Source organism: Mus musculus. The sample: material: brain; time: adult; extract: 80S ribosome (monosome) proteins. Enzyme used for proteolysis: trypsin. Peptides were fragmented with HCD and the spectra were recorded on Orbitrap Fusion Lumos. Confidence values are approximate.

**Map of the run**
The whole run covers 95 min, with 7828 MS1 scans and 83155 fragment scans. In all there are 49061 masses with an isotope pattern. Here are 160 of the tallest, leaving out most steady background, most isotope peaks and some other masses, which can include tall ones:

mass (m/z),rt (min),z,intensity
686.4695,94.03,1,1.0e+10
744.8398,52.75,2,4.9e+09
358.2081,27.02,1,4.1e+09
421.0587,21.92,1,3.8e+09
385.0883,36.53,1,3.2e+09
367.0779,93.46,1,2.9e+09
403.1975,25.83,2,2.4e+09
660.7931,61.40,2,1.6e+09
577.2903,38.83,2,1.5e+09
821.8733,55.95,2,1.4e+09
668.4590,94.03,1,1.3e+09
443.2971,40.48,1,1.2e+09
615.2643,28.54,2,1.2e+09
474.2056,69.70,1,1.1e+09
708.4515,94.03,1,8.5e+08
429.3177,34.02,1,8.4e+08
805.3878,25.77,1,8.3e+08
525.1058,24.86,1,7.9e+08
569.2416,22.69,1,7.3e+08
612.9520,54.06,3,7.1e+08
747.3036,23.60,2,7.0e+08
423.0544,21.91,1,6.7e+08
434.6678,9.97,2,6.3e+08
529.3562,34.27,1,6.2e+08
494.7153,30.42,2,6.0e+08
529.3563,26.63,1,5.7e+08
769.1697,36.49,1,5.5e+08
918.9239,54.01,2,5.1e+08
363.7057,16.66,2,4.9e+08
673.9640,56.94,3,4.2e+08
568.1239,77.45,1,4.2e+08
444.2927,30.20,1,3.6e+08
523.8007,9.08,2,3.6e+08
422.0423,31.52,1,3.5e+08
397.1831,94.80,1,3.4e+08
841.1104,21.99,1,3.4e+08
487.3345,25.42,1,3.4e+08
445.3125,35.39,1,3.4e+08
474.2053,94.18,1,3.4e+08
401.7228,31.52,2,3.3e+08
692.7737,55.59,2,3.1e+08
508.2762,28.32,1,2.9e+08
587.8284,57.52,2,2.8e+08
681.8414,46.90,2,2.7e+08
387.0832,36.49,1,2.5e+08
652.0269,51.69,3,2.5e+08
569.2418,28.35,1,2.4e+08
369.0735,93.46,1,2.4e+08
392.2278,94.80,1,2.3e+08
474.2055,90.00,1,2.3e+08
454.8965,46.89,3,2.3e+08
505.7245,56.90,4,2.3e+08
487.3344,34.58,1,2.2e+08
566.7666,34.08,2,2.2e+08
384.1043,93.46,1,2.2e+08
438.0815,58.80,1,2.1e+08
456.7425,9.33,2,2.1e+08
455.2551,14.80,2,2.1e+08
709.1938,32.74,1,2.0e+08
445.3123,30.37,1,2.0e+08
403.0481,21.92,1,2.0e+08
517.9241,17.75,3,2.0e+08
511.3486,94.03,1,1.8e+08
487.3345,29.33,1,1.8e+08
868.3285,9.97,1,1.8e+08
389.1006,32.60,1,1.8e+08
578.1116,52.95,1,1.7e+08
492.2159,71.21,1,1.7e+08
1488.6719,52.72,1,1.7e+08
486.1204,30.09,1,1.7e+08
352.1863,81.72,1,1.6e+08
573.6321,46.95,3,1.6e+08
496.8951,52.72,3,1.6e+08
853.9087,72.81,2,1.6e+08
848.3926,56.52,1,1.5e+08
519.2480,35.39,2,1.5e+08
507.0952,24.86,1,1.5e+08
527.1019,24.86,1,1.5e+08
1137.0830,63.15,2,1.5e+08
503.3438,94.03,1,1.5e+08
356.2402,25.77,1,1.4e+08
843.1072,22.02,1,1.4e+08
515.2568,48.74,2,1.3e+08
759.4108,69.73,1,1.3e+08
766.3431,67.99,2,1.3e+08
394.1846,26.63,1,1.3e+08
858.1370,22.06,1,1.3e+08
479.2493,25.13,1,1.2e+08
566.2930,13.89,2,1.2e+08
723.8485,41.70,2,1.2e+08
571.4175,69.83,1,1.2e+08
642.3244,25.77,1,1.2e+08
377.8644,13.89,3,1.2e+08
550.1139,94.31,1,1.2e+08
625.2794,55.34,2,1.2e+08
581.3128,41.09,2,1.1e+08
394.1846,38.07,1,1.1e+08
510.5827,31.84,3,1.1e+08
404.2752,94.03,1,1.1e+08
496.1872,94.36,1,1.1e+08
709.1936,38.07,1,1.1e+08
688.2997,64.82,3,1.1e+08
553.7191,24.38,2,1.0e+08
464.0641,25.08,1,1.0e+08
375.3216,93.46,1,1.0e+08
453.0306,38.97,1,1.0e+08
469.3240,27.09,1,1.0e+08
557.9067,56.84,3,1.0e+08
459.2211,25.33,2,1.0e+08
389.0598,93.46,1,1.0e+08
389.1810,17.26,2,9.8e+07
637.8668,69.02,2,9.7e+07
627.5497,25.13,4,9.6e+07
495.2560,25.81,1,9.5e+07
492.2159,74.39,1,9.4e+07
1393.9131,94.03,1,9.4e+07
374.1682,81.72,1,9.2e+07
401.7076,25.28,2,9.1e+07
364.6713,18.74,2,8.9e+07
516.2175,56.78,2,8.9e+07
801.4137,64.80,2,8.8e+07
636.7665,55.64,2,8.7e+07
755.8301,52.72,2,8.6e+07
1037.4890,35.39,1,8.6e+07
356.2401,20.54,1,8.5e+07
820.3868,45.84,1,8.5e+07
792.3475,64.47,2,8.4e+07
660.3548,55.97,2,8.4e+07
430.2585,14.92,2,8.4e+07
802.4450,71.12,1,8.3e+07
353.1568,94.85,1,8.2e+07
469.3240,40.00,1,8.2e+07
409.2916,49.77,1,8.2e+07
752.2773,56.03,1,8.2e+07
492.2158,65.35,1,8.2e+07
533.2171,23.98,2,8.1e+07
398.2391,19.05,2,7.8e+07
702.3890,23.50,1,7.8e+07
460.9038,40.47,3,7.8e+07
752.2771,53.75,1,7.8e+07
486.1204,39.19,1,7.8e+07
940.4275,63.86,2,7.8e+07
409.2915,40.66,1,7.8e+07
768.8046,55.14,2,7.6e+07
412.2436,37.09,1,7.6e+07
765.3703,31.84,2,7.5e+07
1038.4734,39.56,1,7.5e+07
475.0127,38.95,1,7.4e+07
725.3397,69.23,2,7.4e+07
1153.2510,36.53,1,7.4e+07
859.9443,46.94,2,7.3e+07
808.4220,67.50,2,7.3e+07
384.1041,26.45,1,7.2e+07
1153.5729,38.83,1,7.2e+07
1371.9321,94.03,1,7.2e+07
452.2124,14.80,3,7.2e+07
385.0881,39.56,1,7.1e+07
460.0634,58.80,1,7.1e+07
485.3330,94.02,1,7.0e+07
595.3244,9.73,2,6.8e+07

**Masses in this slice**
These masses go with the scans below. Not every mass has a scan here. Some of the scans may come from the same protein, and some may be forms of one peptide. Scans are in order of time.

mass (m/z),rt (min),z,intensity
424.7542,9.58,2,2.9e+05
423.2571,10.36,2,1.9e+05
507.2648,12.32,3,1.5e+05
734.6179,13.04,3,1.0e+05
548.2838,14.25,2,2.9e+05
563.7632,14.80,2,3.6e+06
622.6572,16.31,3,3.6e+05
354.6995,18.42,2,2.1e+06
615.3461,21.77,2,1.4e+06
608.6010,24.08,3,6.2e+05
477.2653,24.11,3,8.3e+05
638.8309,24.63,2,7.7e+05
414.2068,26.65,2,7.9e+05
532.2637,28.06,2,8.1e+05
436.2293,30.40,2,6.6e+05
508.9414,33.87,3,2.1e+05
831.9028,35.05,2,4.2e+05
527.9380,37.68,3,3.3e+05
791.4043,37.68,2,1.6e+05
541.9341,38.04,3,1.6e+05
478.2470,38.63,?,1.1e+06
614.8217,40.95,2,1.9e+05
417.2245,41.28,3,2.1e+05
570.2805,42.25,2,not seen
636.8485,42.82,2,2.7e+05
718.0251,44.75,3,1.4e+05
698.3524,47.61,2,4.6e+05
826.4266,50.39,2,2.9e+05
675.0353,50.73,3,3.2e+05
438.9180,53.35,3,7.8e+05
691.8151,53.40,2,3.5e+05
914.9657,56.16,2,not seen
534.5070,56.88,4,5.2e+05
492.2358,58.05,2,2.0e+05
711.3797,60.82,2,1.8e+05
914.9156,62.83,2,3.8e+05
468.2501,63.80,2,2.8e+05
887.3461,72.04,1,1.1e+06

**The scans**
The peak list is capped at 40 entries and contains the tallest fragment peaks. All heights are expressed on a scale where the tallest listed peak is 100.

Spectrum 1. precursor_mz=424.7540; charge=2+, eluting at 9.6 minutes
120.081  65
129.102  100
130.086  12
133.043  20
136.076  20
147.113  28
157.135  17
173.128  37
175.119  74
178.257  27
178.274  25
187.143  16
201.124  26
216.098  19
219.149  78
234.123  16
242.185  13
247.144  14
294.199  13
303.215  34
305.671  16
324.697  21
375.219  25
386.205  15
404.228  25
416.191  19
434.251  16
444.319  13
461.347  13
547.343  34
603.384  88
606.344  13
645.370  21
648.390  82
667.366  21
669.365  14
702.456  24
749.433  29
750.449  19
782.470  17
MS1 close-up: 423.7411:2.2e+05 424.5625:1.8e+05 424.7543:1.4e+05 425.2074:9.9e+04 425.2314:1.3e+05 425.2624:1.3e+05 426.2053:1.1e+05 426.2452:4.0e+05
Rank 1: VTTLMKR, probability 99%
Protein: CaM kinase-like vesicle-associated protein (Camkv, Q3UHL1)
Labelled peaks: y1 +R at 175.12, y2 +K at 303.22, y3 +M at 434.25, y4 +L at 547.34, y5 +T at 648.39, y5^2 at 324.70, y6 +T at 749.43, y6^2 at 375.22, b2 +VT at 201.12, a2 at 173.13

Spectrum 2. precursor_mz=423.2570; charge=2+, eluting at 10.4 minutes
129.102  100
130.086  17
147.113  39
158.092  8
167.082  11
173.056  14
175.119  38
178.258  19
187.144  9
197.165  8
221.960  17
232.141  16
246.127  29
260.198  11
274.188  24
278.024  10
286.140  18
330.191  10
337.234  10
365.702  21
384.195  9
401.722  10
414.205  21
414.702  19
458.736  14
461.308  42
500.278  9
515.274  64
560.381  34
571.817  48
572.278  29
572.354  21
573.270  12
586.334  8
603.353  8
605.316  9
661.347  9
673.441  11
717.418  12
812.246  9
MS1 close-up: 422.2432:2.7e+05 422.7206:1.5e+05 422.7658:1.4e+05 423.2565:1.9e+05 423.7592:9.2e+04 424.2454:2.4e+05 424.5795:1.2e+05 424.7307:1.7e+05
Rank 1: [Carbamyl]-EITKAIK, probability 80% or GDLVSVKK, probability 15%
Protein: Small ribosomal subunit protein bS18m (Mrps18c, Q8R2L5), if the peptide is right
Labelled peaks, assuming the first: y1 +K at 147.11, y2 +I at 260.20, y5 +TKA at 560.38, y6^2 +I at 337.23, b1 +[Carbamyl]-E at 173.06, b2 +I at 286.14, y1-H2O at 129.10, y1-NH3 at 130.09

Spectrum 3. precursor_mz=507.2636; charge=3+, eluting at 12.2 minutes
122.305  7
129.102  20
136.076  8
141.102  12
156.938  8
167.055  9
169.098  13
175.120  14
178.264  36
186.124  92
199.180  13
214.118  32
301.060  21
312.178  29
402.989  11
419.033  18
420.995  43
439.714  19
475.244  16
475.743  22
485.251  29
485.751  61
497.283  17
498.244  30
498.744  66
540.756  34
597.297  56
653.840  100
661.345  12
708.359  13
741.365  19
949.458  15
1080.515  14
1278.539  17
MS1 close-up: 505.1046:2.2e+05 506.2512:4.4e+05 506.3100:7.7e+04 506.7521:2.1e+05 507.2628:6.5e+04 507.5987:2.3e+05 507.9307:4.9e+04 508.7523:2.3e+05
Rank 1: NVILMAHDGKEHR, probability 98%
Protein: WD repeat-containing protein 7 (Wdr7, Q920I9)
Labelled peaks: y1 +R at 175.12, y2 +H at 312.18, y6 at 741.37, y7^2 +H at 439.71, y8 +A at 949.46, y9 +M at 1080.52, y9^2 at 540.76, y10^2 +L at 597.30, y11^2 +I at 653.84, b2 +NV at 214.12, a2 at 186.12

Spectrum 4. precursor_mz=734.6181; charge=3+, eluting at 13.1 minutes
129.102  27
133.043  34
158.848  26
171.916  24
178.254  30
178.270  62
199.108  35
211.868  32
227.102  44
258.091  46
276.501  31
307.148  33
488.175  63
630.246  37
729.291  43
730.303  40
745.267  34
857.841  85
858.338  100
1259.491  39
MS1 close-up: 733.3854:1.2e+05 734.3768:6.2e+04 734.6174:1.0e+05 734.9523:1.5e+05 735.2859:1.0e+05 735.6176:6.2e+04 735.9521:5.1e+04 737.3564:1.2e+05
Rank 1: PETC[Carbamidomethyl]PC[Carbamidomethyl]PTGGSC[Carbamidomethyl]TC[Carbamidomethyl]SDKC[Carbamidomethyl]K, probability 90%
Protein: Metallothionein-3 (Mt3, P28184)
Labelled peaks: y2 +C[Carbamidomethyl]K at 307.15, y11 at 1259.49, y11^2 at 630.25, y13^2 +PT at 729.29, y15^2 +PC[Carbamidomethyl] at 857.84, b2 +PE at 227.10, b4 +TC[Carbamidomethyl] at 488.18, b6 +PC[Carbamidomethyl] at 745.27, y1-H2O at 129.10, a2 at 199.11, int. C[Carbamidomethyl]P at 258.09, imm C(cam) at 133.04, y15^2 iso1 at 858.34

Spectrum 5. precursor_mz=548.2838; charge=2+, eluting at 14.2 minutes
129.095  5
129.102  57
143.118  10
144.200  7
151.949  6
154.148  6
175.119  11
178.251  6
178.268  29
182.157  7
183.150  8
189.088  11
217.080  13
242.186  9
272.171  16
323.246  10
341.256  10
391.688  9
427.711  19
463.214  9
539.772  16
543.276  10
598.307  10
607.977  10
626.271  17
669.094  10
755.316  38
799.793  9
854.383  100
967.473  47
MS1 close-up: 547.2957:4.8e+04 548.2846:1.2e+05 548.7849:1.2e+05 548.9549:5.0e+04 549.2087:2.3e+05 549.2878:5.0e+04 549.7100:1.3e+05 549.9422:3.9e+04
Rank 1: KLVEYC[Carbamidomethyl]QR, probability 99%
Protein: Cytosolic 10-formyltetrahydrofolate dehydrogenase (Aldh1l1, Q8R0Y6)
Labelled peaks: y1 +R at 175.12, y3 +C[Carbamidomethyl]Q at 463.21, y4 +Y at 626.27, y5 +E at 755.32, y6 +V at 854.38, y7 +L at 967.47, b2 +KL at 242.19, b3 +V at 341.26, b3-H2O at 323.25, precursor-NH3^2 at 539.77

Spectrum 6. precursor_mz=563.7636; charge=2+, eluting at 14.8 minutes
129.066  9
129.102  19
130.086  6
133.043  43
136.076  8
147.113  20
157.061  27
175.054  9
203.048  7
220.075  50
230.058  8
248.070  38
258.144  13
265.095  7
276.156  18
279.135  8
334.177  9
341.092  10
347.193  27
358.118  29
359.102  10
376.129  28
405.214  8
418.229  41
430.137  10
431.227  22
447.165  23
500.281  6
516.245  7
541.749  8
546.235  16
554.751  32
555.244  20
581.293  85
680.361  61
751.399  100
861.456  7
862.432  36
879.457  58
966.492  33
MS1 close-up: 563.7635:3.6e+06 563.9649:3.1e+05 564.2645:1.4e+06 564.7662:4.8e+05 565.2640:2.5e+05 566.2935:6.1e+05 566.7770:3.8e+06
Rank 1: C[Carbamidomethyl]SQAVYAAEK, probability 99%
Protein: Cysteine and glycine-rich protein 1 (Csrp1, P97315)
Labelled peaks: y1 +K at 147.11, y2 +E at 276.16, y3 +A at 347.19, y4 +A at 418.23, y5 +Y at 581.29, y6 +V at 680.36, y7 +A at 751.40, y8 +Q at 879.46, y9 +S at 966.49, b2 +C[Carbamidomethyl]S at 248.07, b3 +Q at 376.13, b4 +A at 447.17, b5 +V at 546.24, y1-H2O at 129.10, y1-NH3 at 130.09, y2-H2O at 258.14, y8-NH3 at 862.43, y8-H2O^2 at 431.23, b2-H2O at 230.06, b3-H2O at 358.12, b3-NH3 at 359.10, b4-NH3 at 430.14, a1 at 133.04, a2 at 220.08, int. AVY at 334.18, int. AVYA at 405.21, imm Y at 136.08

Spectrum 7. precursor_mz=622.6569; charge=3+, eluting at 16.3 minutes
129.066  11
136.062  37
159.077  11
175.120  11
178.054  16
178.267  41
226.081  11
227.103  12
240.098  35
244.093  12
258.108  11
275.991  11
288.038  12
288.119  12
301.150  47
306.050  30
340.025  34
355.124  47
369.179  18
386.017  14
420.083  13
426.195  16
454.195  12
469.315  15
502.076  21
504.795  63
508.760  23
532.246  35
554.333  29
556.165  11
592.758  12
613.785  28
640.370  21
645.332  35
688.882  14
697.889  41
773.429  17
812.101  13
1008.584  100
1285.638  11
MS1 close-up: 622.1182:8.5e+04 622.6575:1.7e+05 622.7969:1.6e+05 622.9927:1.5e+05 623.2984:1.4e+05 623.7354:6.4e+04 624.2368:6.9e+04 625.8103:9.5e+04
Rank 1: EQDVDATVPENAKPKPK, probability 90%
Protein: Jouberin (Ahi1, Q8K3E5)
Labelled peaks: y4 at 469.32, y9 at 1008.58, y9^2 at 504.80, y10^2 +V at 554.33, y12^2 +AT at 640.37, y13^2 +D at 697.89, b2 +EQ at 258.11, y13-H2O^2 at 688.88, b2-H2O at 240.10, b3-H2O at 355.12, b4-H2O at 454.20, int. PE at 227.10, int. QD at 244.09, int. DAT at 288.12

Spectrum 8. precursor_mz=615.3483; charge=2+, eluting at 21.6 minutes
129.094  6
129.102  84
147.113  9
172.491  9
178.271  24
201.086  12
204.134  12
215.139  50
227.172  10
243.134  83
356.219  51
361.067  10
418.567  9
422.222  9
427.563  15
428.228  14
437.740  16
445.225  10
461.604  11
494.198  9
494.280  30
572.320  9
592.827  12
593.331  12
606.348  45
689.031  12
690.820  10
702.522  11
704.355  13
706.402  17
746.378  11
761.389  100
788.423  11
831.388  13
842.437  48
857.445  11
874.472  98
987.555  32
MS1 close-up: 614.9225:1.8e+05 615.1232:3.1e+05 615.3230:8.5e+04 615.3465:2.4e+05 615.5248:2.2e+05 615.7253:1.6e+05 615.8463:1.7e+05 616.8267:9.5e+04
Rank 1: ELIIGDRQTGK, probability 99%
Protein: ATP synthase F(1) complex subunit alpha, mitochondrial (Atp5f1a, Q03265)
Labelled peaks: y1 +K at 147.11, y2 +G at 204.13, y7 at 761.39, y8 +I at 874.47, y8^2 at 437.74, y9 +I at 987.56, y9^2 at 494.28, b2 +EL at 243.13, b3 +I at 356.22, y1-H2O at 129.10, y5-NH3 at 572.32, y8-NH3 at 857.45, a2 at 215.14

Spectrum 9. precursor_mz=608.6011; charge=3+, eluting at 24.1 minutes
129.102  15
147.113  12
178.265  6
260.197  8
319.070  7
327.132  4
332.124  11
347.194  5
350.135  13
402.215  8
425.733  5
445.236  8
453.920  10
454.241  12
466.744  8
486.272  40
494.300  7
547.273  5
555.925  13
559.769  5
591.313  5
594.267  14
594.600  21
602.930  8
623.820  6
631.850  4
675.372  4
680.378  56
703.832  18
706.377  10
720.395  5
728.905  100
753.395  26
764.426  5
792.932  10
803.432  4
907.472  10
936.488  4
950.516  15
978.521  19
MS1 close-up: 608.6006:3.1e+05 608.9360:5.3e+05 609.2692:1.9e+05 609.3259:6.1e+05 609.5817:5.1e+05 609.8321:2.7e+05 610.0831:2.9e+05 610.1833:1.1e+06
Rank 1: [Carbamyl]-DC[Carbamidomethyl]VC[Carbamidomethyl]KGEEGAKAEAEK, probability 80%
Protein: Metallothionein-3 (Mt3, P28184), if the peptide is right
Labelled peaks: y1 +K at 147.11, y3 +AE at 347.19, y5 +AE at 547.27, y6 +K at 675.37, y8 +GA at 803.43, y8^2 at 402.22, y9^2 +E at 466.74, y11^2 +GE at 559.77, y12^2 +K at 623.82, y13^2 +C[Carbamidomethyl] at 703.83, y15^3 +C[Carbamidomethyl]V at 555.93, b2 +[Carbamyl]-DC[Carbamidomethyl] at 319.07, y1-H2O at 129.10, precursor-NH3^3 at 602.93

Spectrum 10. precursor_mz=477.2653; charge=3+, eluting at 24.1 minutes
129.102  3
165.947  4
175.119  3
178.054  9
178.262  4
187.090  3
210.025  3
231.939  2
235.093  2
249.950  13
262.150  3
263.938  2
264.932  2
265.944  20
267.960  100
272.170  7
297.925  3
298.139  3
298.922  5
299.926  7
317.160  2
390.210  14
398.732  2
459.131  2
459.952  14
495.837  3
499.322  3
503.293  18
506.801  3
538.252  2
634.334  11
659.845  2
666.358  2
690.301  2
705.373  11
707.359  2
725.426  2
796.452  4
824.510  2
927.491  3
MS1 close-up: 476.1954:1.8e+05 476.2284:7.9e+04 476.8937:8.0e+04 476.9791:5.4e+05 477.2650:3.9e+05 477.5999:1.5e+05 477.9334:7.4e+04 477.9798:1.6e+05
Rank 1: KKIEPEAMLQSR, probability 99%
Protein: Band 4.1-like protein 1 (Epb41l1, Q9Z2H5)
Labelled peaks: y1 +R at 175.12, y2 +S at 262.15, y3 +Q at 390.21, y4 +L at 503.29, y5 +M at 634.33, y6 +A at 705.37, b2^2 +KK at 129.10, b4 +IE at 499.32, b6 +PE at 725.43, b7 +A at 796.45, b7^2 at 398.73, b8 +M at 927.49, int. PEA at 298.14

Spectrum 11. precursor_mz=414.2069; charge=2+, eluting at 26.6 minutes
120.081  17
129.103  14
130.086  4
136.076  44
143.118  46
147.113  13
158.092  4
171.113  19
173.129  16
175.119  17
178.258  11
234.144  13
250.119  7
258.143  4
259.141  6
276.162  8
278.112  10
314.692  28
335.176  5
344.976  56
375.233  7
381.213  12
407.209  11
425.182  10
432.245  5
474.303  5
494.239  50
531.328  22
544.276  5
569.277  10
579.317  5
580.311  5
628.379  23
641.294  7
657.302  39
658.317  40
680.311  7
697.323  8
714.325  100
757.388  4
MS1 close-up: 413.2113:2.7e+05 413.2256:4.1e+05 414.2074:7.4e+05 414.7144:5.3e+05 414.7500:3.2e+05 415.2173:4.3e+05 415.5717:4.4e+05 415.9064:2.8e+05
Rank 1: LGYSMTR, probability 99%
Protein: Tumor protein p63-regulated gene 1-like protein (Tprg1l, Q9DBS2)
Labelled peaks: y1 +R at 175.12, y3 +MT at 407.21, y4 +S at 494.24, y5 +Y at 657.30, y6 +G at 714.33, b2 +LG at 171.11, y1-NH3 at 158.09, y2-NH3 at 259.14, a2 at 143.12, imm Y at 136.08
Probable co-eluting peptide: AVNYFSK, charge 2, m/z 414.72; its peaks: y1 at 147.11, y2 at 234.14, y3 at 381.21, y4 at 544.28, y5 at 658.32, y6 at 757.39

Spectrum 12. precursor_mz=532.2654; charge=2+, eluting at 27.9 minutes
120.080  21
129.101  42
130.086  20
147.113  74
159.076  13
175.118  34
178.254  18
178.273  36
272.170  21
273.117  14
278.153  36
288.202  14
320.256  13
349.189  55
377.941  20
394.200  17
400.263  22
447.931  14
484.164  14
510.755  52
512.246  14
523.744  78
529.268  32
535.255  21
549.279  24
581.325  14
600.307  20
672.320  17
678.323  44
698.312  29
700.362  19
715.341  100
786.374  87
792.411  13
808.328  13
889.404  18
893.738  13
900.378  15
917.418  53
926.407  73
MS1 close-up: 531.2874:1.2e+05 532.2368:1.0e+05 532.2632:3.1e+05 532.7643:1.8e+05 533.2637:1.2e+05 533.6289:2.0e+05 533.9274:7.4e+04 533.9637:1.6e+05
Rank 1: [Carbamyl]-RLTDADAMK, probability 70%
Protein: ATP synthase F(1) complex subunit alpha, mitochondrial (Atp5f1a, Q03265), if the peptide is right
Labelled peaks: y1 +K at 147.11, y2 +M at 278.15, y3 +A at 349.19, y5 +AD at 535.26, b4 at 529.27, b5 +A at 600.31, b6 +D at 715.34, b7 +A at 786.37, b8 +M at 917.42, y1-H2O at 129.10, y1-NH3 at 130.09, b4-NH3 at 512.25, b6-NH3 at 698.31, b8-NH3 at 900.38, precursor-NH3^2 at 523.74

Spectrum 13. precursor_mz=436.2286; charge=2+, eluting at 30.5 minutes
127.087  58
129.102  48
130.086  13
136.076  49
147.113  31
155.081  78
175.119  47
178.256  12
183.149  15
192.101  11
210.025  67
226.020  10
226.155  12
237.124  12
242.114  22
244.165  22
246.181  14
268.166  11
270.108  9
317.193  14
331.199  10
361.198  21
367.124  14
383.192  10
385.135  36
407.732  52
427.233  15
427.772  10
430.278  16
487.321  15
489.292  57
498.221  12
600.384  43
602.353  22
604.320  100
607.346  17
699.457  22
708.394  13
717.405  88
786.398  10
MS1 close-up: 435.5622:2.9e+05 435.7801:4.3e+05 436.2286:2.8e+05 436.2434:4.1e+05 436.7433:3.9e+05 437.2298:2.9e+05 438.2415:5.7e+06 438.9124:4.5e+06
Rank 1: YTIYSPK, probability 90%
Protein: Leucine--tRNA ligase, cytoplasmic (Lars1, Q8BMJ2)
Labelled peaks: y1 +K at 147.11, y2 +P at 244.17, y3 +S at 331.20, y5 +IY at 607.35, y6 +T at 708.39, y1-H2O at 129.10, y1-NH3 at 130.09, y2-H2O at 226.16, a2 at 237.12, imm Y at 136.08
Probable co-eluting peptide: GPLDKWR, charge 2, m/z 436.24; its peaks: b2 at 155.08, y1 at 175.12, b3 at 268.17, y2 at 361.20, b4 at 383.19, y3 at 489.29, y4 at 604.32, y5 at 717.41

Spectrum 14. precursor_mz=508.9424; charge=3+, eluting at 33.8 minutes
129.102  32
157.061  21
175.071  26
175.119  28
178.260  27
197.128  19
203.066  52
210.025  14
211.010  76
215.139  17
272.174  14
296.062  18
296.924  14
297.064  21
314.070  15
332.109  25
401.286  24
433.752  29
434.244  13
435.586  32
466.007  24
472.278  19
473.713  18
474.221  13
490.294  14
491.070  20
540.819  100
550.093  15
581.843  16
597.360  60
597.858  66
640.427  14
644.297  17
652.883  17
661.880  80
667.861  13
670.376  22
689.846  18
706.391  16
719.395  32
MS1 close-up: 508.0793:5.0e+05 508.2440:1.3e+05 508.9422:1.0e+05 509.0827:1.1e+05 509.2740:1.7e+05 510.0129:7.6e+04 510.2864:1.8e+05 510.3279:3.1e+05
Rank 1: SDELTIHRGDIIR, probability 99%
Protein: Jouberin (Ahi1, Q8K3E5)
Labelled peaks: y1 +R at 175.12, y3 +II at 401.29, y7^2 at 433.75, y8^2 +I at 490.29, y9^2 +T at 540.82, y10^2 +L at 597.36, y11^2 +E at 661.88, y12^2 +D at 719.40, b2 +SD at 203.07, b3 +E at 332.11, a2 at 175.07, int. LT-H2O at 197.13, int. LT at 215.14, y10^2 iso1 at 597.86

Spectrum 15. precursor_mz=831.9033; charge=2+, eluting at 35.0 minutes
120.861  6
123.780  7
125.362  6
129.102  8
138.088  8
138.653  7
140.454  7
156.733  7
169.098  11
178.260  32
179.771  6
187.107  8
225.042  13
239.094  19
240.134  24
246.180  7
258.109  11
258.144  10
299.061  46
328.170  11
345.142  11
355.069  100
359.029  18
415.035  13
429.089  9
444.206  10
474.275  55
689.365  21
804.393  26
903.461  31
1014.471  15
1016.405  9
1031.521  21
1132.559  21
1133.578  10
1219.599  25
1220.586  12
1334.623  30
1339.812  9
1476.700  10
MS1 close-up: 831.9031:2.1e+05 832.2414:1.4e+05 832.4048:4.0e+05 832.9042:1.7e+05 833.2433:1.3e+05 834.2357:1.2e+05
Rank 1: VSAADSTQVDGGTPMVK, probability 99%
Protein: Band 4.1-like protein 1 (Epb41l1, Q9Z2H5)
Labelled peaks: y2 +VK at 246.18, y4 +PM at 474.28, y7 +GGT at 689.37, y8 +D at 804.39, y9 +V at 903.46, y10 +Q at 1031.52, y11 +T at 1132.56, y12 +S at 1219.60, y13 +D at 1334.62, y15 +AA at 1476.70, b2 +VS at 187.11, b3 +A at 258.14, b5 +AD at 444.21, y1-H2O at 129.10, b2-H2O at 169.10, b3-H2O at 240.13, int. AAD at 258.11, int. PMV at 328.17, int. SAAD at 345.14

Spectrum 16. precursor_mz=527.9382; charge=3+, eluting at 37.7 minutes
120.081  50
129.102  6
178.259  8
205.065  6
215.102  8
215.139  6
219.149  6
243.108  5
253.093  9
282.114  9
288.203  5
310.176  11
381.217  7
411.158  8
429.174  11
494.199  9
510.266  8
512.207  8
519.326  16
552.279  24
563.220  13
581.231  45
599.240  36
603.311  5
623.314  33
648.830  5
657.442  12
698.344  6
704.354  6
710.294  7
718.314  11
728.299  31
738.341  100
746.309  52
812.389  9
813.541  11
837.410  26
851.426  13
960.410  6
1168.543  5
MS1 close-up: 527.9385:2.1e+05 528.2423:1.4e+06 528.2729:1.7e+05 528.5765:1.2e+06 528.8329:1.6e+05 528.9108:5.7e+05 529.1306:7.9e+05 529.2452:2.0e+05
Rank 1: VWKNEINSTSTFR, probability 90%
Protein: Jouberin (Ahi1, Q8K3E5)
Labelled peaks: y4 at 510.27, y6 +ST at 698.34, y7 +N at 812.39, y11^2 at 648.83, b12^2 at 704.35, imm F at 120.08

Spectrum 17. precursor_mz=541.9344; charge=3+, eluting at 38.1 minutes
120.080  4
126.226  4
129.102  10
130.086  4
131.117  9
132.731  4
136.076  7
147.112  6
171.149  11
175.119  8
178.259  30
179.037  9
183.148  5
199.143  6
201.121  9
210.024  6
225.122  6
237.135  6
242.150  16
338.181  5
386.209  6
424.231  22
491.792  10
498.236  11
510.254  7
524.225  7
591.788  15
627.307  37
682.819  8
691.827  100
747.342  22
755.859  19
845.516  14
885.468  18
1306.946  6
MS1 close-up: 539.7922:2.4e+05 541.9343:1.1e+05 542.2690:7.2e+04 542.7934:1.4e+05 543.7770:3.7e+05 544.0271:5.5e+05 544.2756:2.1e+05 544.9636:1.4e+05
Rank 1: IQEAYGDVSGLC[Carbamidomethyl]RR, probability 99%
Protein: Calcium-transporting ATPase (Atp2b3, A2ALL9)
Labelled peaks: y1 +R at 175.12, y7^2 at 424.23, y9^2 +GD at 510.25, y10^2 +Y at 591.79, y11^2 +A at 627.31, y12^2 +E at 691.83, y13^2 +Q at 755.86, b2 +IQ at 242.15, y12-H2O^2 at 682.82, y13-NH3^2 at 747.34, b2-NH3 at 225.12, imm Y at 136.08

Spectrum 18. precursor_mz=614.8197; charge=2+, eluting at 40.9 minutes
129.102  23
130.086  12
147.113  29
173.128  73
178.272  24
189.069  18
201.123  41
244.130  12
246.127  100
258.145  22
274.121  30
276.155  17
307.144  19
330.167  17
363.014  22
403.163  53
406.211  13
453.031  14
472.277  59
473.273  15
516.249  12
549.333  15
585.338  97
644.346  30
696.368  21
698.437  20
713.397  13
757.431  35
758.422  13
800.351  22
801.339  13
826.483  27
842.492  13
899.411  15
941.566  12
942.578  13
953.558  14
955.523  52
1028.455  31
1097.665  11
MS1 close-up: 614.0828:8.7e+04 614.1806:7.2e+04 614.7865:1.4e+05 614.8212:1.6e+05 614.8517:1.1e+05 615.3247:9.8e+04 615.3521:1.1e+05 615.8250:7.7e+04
Rank 1: C[Carbamidomethyl]LELQPNNLK, probability 99%
Protein: PEX5-related protein (Pex5l, Q8C437)
Labelled peaks: y1 +K at 147.11, y5 at 585.34, y6 +Q at 713.40, y7 +L at 826.48, y8 +E at 955.52, b2 +C[Carbamidomethyl]L at 274.12, b3 +E at 403.16, b4 +L at 516.25, y1-H2O at 129.10, y1-NH3 at 130.09, y6-NH3 at 696.37, a2 at 246.13

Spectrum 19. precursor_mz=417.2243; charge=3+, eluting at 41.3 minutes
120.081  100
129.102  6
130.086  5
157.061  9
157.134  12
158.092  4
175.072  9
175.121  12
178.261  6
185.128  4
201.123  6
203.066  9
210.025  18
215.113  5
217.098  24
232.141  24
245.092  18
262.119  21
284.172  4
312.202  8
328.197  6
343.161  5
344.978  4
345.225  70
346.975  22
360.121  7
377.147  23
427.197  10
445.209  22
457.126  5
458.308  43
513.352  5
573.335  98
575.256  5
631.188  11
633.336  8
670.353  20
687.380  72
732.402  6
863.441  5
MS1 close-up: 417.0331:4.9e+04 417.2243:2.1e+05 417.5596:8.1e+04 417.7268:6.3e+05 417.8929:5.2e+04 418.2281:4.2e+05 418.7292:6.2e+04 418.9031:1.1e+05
Rank 1: ALTTMVTTFHK, probability 99%
Protein: Protein S100-A5 (S100a5, P63084)
Labelled peaks: y2 +HK at 284.17, y5 +TTF at 633.34, y6 +V at 732.40, y7 +M at 863.44, b2 +AL at 185.13, y1-H2O at 129.10, y1-NH3 at 130.09, a2 at 157.13, imm F at 120.08
Probable co-eluting peptide: FNDILGR, charge 2, m/z 417.73; its peaks: y2 at 232.14, b2 at 262.12, y3 at 345.23, b3 at 377.15, y4 at 458.31, y5 at 573.34, y6 at 687.38

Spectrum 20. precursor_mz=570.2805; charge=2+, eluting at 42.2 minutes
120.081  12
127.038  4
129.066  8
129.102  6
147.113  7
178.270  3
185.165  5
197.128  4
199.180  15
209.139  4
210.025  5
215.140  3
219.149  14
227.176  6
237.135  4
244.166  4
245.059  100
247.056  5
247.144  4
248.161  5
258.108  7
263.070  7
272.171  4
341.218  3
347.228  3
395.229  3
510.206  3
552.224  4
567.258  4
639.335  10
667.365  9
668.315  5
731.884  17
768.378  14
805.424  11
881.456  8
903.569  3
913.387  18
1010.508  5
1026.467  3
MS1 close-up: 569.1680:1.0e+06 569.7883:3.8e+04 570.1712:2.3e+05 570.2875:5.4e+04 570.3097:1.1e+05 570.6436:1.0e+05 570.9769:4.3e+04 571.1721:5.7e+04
Rank 1: LINMTYC[Carbamidomethyl]PK, probability 99%
Protein: MAP kinase-activating death domain protein (Madd, Q80U28)
Labelled peaks: y1 +K at 147.11, y2 +P at 244.17, y4 +YC[Carbamidomethyl] at 567.26, y5 +T at 668.32, y7 +NM at 913.39, y8 +I at 1026.47, b2 +LI at 227.18, b3 +N at 341.22, y1-H2O at 129.10, a2 at 199.18
Probable co-eluting peptide: GAELEYESLK, charge 2, m/z 569.78; its peaks: b2 at 129.07, b3 at 258.11, y3 at 347.23, y5 at 639.34, y6 at 768.38, y7 at 881.46, y8 at 1010.51

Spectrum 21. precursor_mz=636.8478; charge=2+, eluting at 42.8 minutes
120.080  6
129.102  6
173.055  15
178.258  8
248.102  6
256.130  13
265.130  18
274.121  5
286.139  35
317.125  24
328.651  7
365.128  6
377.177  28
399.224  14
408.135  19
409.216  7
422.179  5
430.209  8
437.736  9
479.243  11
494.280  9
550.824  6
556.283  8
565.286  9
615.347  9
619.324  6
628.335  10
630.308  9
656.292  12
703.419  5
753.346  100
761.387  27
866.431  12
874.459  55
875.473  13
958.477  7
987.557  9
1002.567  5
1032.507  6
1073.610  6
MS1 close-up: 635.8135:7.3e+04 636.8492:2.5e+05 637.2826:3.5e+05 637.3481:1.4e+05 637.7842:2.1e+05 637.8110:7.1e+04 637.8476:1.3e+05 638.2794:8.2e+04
Rank 1: [Carbamyl]-ELIIGDRQTGK, probability 40%
Protein: ATP synthase F(1) complex subunit alpha, mitochondrial (Atp5f1a, Q03265), if the peptide is right
Labelled peaks: y7 at 761.39, y8^2 +I at 437.74, y9 +I at 987.56, y9^2 at 494.28, y10^2 +L at 550.82, b1 +[Carbamyl]-E at 173.06, b2 +L at 286.14, b3 +I at 399.22, y1-H2O at 129.10, precursor-NH3^2 at 628.34

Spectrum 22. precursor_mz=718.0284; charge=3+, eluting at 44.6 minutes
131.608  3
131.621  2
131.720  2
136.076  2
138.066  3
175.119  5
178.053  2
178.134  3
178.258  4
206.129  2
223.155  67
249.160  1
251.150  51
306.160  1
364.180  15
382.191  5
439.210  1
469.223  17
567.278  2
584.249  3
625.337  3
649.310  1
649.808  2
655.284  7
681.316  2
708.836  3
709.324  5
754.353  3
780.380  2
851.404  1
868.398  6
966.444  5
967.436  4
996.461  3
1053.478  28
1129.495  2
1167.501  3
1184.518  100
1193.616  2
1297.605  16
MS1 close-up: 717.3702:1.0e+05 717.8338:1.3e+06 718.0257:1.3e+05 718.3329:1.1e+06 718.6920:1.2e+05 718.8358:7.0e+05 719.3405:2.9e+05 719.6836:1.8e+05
Rank 1: LGGAVEDSSSPPSTLNLSGAHR, probability 60%
Protein: Caytaxin (Atcay, Q8BHE3), if the peptide is right
Labelled peaks: y1 +R at 175.12, y12^2 at 625.34
Probable co-eluting peptide: HIMGQNVADYMR, charge 2, m/z 717.84; its peaks: b2 at 251.15, y2 at 306.16, b3 at 382.19, b4 at 439.21, y3 at 469.22, y4 at 584.25, y5 at 655.28, b6 at 681.32, y6 at 754.35, b7 at 780.38, y7 at 868.40, b9 at 966.44, y8 at 996.46, y9 at 1053.48, y10 at 1184.52, y11 at 1297.61

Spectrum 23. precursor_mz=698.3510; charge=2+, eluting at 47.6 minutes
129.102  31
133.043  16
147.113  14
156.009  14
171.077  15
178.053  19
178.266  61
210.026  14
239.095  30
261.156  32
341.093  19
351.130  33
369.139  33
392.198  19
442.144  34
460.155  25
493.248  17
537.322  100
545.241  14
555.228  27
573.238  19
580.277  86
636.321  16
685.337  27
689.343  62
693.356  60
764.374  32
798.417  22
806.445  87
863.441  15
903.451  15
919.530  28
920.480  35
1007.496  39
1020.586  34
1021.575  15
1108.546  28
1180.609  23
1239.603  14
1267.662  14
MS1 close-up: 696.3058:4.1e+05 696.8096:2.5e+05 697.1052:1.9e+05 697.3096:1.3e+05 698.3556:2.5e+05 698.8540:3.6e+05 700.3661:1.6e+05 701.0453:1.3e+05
Rank 1: QSC[Carbamidomethyl]TILISTMNK, probability 99%
Protein: Dynactin subunit 1 (Dctn1, O08788)
Labelled peaks: y1 +K at 147.11, y2 +N at 261.16, y3 +M at 392.20, y4 +T at 493.25, y5 +S at 580.28, y6 +I at 693.36, y7 +L at 806.45, y8 +I at 919.53, y9 +T at 1020.59, y10 +C[Carbamidomethyl] at 1180.61, y1-H2O at 129.10, b4-NH3 at 460.16, b5-NH3 at 573.24, b6-H2O at 685.34, b7-H2O at 798.42, precursor-H2O^2 at 689.34, imm C(cam) at 133.04
Probable co-eluting peptide: SAMTSGVQSVMGSR, charge 2, m/z 699.33; its peaks: y7 at 764.37, y8 at 863.44, y10 at 1007.50, y11 at 1108.55

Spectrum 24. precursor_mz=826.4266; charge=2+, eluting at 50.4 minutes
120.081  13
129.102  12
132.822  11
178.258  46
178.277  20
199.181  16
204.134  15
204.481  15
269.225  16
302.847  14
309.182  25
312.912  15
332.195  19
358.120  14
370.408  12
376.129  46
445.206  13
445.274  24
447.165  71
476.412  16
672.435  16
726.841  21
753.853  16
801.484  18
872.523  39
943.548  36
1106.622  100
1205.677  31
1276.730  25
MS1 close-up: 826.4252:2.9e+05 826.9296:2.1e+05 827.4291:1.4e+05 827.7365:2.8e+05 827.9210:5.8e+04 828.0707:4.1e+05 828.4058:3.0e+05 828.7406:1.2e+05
Against scan 6, the neutral mass is about 525.33 Da heavier. The peaks in common include that scan's b3 and b4. Shifted by that mass: that scan's y1 to 672.44 (y7 here), y2 to 801.48 (y8 here), y3 to 872.52 (y9 here), y4 to 943.55 (y10 here), y5 to 1106.62 (y11 here).
Rank 1: C[Carbamidomethyl]SQAVYAAEKVIGAGK, probability 99%
Protein: Cysteine and glycine-rich protein 1 (Csrp1, P97315)
Labelled peaks: y2 +GK at 204.13, y4 +GA at 332.20, y5 +I at 445.27, y7 +KV at 672.44, y8 +E at 801.48, y9 +A at 872.52, y10 +A at 943.55, y11 +Y at 1106.62, y12 +V at 1205.68, y13 +A at 1276.73, b3 +C[Carbamidomethyl]SQ at 376.13, b4 +A at 447.17, y1-H2O at 129.10, b3-H2O at 358.12

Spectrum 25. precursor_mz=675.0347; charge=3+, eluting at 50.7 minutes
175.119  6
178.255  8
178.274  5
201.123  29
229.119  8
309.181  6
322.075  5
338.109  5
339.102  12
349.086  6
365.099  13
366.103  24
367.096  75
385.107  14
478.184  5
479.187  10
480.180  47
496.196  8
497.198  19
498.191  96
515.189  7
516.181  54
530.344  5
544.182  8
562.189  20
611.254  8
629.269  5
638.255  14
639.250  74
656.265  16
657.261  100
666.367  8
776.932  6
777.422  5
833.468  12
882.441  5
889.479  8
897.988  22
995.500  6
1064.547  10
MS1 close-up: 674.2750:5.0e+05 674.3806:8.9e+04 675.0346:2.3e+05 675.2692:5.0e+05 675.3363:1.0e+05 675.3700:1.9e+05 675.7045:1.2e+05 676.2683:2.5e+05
Rank 1: DLEIERPILGQNDNRLK, probability 90%
Protein: Protein NDRG3 (Ndrg3, Q9QYF9)
Labelled peaks: y4 at 530.34, y13^2 at 776.93, y14^2 +I at 833.47, y15^2 +E at 897.99, b2 +DL at 229.12, b15^2 at 882.44, y15-NH3^2 at 889.48, a2 at 201.12

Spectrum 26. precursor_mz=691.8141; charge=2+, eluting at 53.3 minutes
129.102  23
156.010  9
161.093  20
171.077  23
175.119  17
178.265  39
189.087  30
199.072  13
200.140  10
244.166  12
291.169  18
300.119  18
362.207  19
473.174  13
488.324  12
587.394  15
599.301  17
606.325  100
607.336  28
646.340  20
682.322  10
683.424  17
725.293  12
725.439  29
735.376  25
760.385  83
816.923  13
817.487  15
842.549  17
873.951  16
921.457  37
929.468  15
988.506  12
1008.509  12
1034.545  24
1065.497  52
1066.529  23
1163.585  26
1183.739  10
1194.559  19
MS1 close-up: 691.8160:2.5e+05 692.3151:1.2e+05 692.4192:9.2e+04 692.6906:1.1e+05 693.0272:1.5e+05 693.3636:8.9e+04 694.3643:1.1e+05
Rank 1: TSEGSWEPFASGK, probability 99%
Protein: Transthyretin (Ttr, P07309)
Labelled peaks: y3 +SGK at 291.17, y4 +A at 362.21, y6 +PF at 606.33, y7 +E at 735.38, y8 +W at 921.46, y10 +GS at 1065.50, y11 +E at 1194.56, b2 +TS at 189.09, y1-H2O at 129.10, b2-H2O at 171.08, b3-H2O at 300.12, a2 at 161.09
Probable co-eluting peptide: VTQNLPMKEGC[Carbamidomethyl]TEVSLLR, charge 3, m/z 692.36; its peaks: y4 at 488.32, y5 at 587.39, y7 at 817.49, y9 at 1034.55, y10 at 1163.59

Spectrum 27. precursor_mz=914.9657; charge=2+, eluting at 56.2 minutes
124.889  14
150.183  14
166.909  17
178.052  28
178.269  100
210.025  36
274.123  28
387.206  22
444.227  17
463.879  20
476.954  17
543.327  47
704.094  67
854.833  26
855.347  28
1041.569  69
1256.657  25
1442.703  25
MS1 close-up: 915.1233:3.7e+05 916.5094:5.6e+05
Rank 1: [Carbamyl]-VMLGETNPADSKPGTIR, probability 40%
Protein: Nucleoside diphosphate kinase A (Nme1, P15532) (or a close relative), if the peptide is right
Labelled peaks: y5 at 543.33, y10 at 1041.57, y12 +TN at 1256.66, b2 +[Carbamyl]-VM at 274.12, b3 +L at 387.21, b4 +G at 444.23

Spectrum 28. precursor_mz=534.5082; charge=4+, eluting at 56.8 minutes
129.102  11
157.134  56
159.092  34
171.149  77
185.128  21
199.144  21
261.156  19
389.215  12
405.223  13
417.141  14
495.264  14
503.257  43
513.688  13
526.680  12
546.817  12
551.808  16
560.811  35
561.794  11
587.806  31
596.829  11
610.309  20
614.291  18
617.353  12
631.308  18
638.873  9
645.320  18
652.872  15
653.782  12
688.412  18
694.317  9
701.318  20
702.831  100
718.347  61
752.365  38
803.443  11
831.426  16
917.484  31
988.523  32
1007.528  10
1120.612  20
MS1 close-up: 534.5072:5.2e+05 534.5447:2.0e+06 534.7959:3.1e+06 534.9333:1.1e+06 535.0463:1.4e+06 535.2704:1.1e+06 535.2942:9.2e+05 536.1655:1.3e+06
Rank 1: VTLLDASEYEC[Carbamidomethyl]EVEKHGR, probability 60%
Protein: Band 4.1-like protein 1 (Epb41l1, Q9Z2H5), if the peptide is right
Labelled peaks: -
Probable co-eluting peptide: VVDDWANDGWGLKK, charge 3, m/z 534.93; its peaks: b2 at 199.14, y6 at 688.41, y7 at 803.44, y8 at 917.48, y9 at 988.52

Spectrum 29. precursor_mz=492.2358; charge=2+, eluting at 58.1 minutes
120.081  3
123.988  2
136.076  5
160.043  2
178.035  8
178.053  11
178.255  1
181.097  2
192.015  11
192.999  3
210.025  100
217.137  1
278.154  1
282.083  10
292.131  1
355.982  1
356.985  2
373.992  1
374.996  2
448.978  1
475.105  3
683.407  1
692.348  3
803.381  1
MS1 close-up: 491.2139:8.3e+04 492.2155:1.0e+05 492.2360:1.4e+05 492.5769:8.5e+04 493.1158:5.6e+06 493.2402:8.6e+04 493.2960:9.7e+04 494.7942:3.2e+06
Rank 1: YQWDIMK, probability 90%
Protein: Leucine--tRNA ligase, cytoplasmic (Lars1, Q8BMJ2)
Labelled peaks: y2 +MK at 278.15, y5 +WDI at 692.35, b2 +YQ at 292.13, y6-NH3 at 803.38, imm Y at 136.08

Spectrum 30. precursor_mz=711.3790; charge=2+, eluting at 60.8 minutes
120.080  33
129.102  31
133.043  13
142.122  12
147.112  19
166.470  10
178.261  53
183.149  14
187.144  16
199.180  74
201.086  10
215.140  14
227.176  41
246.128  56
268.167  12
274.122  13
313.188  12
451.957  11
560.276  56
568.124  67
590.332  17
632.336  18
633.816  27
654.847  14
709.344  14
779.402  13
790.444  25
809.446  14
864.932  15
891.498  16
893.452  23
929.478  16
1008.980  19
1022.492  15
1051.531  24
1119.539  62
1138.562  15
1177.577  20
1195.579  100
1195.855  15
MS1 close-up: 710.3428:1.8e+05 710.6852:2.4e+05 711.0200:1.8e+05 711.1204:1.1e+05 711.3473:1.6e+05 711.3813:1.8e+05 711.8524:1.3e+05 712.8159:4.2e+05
Rank 1: ILGSC[Carbamidomethyl]TSLMQAIK, probability 99%
Protein: Huntingtin-interacting protein 1 (Hip1, Q8VD75)
Labelled peaks: y1 +K at 147.11, y5 at 590.33, y7 +SL at 790.44, y8 +T at 891.50, y9 +C[Carbamidomethyl] at 1051.53, y10 +S at 1138.56, y11 +G at 1195.58, y12^2 +L at 654.85, b2 +IL at 227.18, y1-H2O at 129.10, y11-H2O at 1177.58, a2 at 199.18, int. QAI at 313.19, imm C(cam) at 133.04
Probable co-eluting peptide: GVFPENFTERVQ, charge 2, m/z 711.85; its peaks: y5 at 632.34, y6 at 779.40, y7 at 893.45, y8 at 1022.49, y9 at 1119.54

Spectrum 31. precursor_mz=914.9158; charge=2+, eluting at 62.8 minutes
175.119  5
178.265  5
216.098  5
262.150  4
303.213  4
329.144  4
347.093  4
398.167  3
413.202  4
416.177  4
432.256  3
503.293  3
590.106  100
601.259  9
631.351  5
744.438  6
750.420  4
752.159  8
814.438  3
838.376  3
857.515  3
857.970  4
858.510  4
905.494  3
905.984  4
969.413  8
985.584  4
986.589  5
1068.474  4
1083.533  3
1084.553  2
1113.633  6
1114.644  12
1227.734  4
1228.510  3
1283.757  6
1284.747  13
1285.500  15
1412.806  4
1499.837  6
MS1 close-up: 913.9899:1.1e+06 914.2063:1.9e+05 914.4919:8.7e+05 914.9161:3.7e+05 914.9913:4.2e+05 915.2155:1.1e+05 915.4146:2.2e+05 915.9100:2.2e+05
Rank 1: ITESIGC[Carbamidomethyl]VMTGMTADSR, probability 90%
Protein: Proteasome subunit alpha type-6 (Psma6, Q9QUM9)
Labelled peaks: y1 +R at 175.12, y2 +S at 262.15, y8 at 838.38, y9 +M at 969.41, y10 +V at 1068.47, y11 +C[Carbamidomethyl] at 1228.51, b4-H2O at 413.20

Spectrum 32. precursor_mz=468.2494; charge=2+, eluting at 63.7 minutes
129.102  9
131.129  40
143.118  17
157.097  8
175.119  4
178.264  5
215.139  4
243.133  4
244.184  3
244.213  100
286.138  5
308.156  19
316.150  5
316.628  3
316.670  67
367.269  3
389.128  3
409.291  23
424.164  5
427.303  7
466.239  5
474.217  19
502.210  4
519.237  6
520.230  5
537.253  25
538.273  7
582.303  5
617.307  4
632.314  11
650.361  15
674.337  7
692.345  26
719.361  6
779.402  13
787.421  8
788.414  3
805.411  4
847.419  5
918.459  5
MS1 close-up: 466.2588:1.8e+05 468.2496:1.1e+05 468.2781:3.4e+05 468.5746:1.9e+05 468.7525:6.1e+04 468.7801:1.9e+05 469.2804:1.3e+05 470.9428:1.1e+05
Rank 1: [Carbamyl]-LELAQYR, probability 40%
Protein: ATP synthase F(1) complex subunit alpha, mitochondrial (Atp5f1a, Q03265), if the peptide is right
Labelled peaks: y1 +R at 175.12, y3 +QY at 466.24, y5 +LA at 650.36, y6 +E at 779.40, b1 +[Carbamyl]-L at 157.10, b2 +E at 286.14, a1 at 129.10

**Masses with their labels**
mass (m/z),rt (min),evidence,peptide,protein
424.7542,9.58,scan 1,VTTLMKR,Camkv
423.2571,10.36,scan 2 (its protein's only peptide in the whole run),[Carbamyl]-EITKAIK (uncertain),"Mrps18c, if the peptide is right (rests on one peptide)"
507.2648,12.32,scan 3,NVILMAHDGKEHR,Wdr7
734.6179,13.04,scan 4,PETC[Carbamidomethyl]PC[Carbamidomethyl]PTGGSC[Carbamidomethyl]TC[Carbamidomethyl]SDKC[Carbamidomethyl]K,Mt3
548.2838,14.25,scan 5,KLVEYC[Carbamidomethyl]QR,Aldh1l1
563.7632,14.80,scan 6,C[Carbamidomethyl]SQAVYAAEK,Csrp1
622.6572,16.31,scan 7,EQDVDATVPENAKPKPK,Ahi1
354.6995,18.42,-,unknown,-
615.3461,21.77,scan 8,ELIIGDRQTGK,Atp5f1a
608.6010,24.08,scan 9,[Carbamyl]-DC[Carbamidomethyl]VC[Carbamidomethyl]KGEEGAKAEAEK (uncertain),"Mt3, if the peptide is right"
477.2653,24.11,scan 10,KKIEPEAMLQSR,Epb41l1
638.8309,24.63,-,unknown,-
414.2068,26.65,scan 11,LGYSMTR,Tprg1l
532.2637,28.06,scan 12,[Carbamyl]-RLTDADAMK (uncertain),"Atp5f1a, if the peptide is right"
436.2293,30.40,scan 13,YTIYSPK,Lars1
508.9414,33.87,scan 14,SDELTIHRGDIIR,Ahi1
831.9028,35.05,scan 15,VSAADSTQVDGGTPMVK,Epb41l1
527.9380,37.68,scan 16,VWKNEINSTSTFR,Ahi1
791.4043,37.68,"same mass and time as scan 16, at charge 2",VWKNEINSTSTFR,Ahi1
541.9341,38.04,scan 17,IQEAYGDVSGLC[Carbamidomethyl]RR,Atp2b3
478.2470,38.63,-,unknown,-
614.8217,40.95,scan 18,C[Carbamidomethyl]LELQPNNLK,Pex5l
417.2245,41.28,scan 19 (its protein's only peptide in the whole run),ALTTMVTTFHK,S100a5 (rests on one peptide)
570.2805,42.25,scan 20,LINMTYC[Carbamidomethyl]PK,Madd
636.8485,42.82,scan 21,[Carbamyl]-ELIIGDRQTGK (only a guess),"Atp5f1a, if the peptide is right"
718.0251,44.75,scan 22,LGGAVEDSSSPPSTLNLSGAHR (uncertain),"Atcay, if the peptide is right"
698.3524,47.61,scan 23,QSC[Carbamidomethyl]TILISTMNK,Dctn1
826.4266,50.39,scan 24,C[Carbamidomethyl]SQAVYAAEKVIGAGK,Csrp1
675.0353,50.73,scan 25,DLEIERPILGQNDNRLK,Ndrg3
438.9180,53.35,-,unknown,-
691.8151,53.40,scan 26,TSEGSWEPFASGK,Ttr
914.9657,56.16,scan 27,[Carbamyl]-VMLGETNPADSKPGTIR (only a guess),"Nme1 (or a close relative), if the peptide is right"
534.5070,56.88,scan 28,VTLLDASEYEC[Carbamidomethyl]EVEKHGR (uncertain),"Epb41l1, if the peptide is right"
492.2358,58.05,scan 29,YQWDIMK,Lars1
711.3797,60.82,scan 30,ILGSC[Carbamidomethyl]TSLMQAIK,Hip1
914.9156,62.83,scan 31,ITESIGC[Carbamidomethyl]VMTGMTADSR,Psma6
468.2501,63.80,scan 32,[Carbamyl]-LELAQYR (only a guess),"Atp5f1a, if the peptide is right"
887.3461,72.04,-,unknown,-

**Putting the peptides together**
- Scans 6 and 24: 2 peptides of Cysteine and glycine-rich protein 1 (Csrp1, P97315). These scans cover residues 122-137 of its 193 residues.
- Scans 7, 14 and 16: 3 peptides of Jouberin (Ahi1, Q8K3E5). These scans cover residues 136-152, 530-542 and 918-930 of its 1047 residues.
- Scans 10 and 15: 2 peptides of Band 4.1-like protein 1 (Epb41l1, Q9Z2H5). These scans cover residues 708-736 of its 879 residues. Scan 28 may belong here too.
- Scans 13 and 29: 2 peptides of Leucine--tRNA ligase, cytoplasmic (Lars1, Q8BMJ2). These scans cover residues 158-164 and 239-245 of its 1178 residues.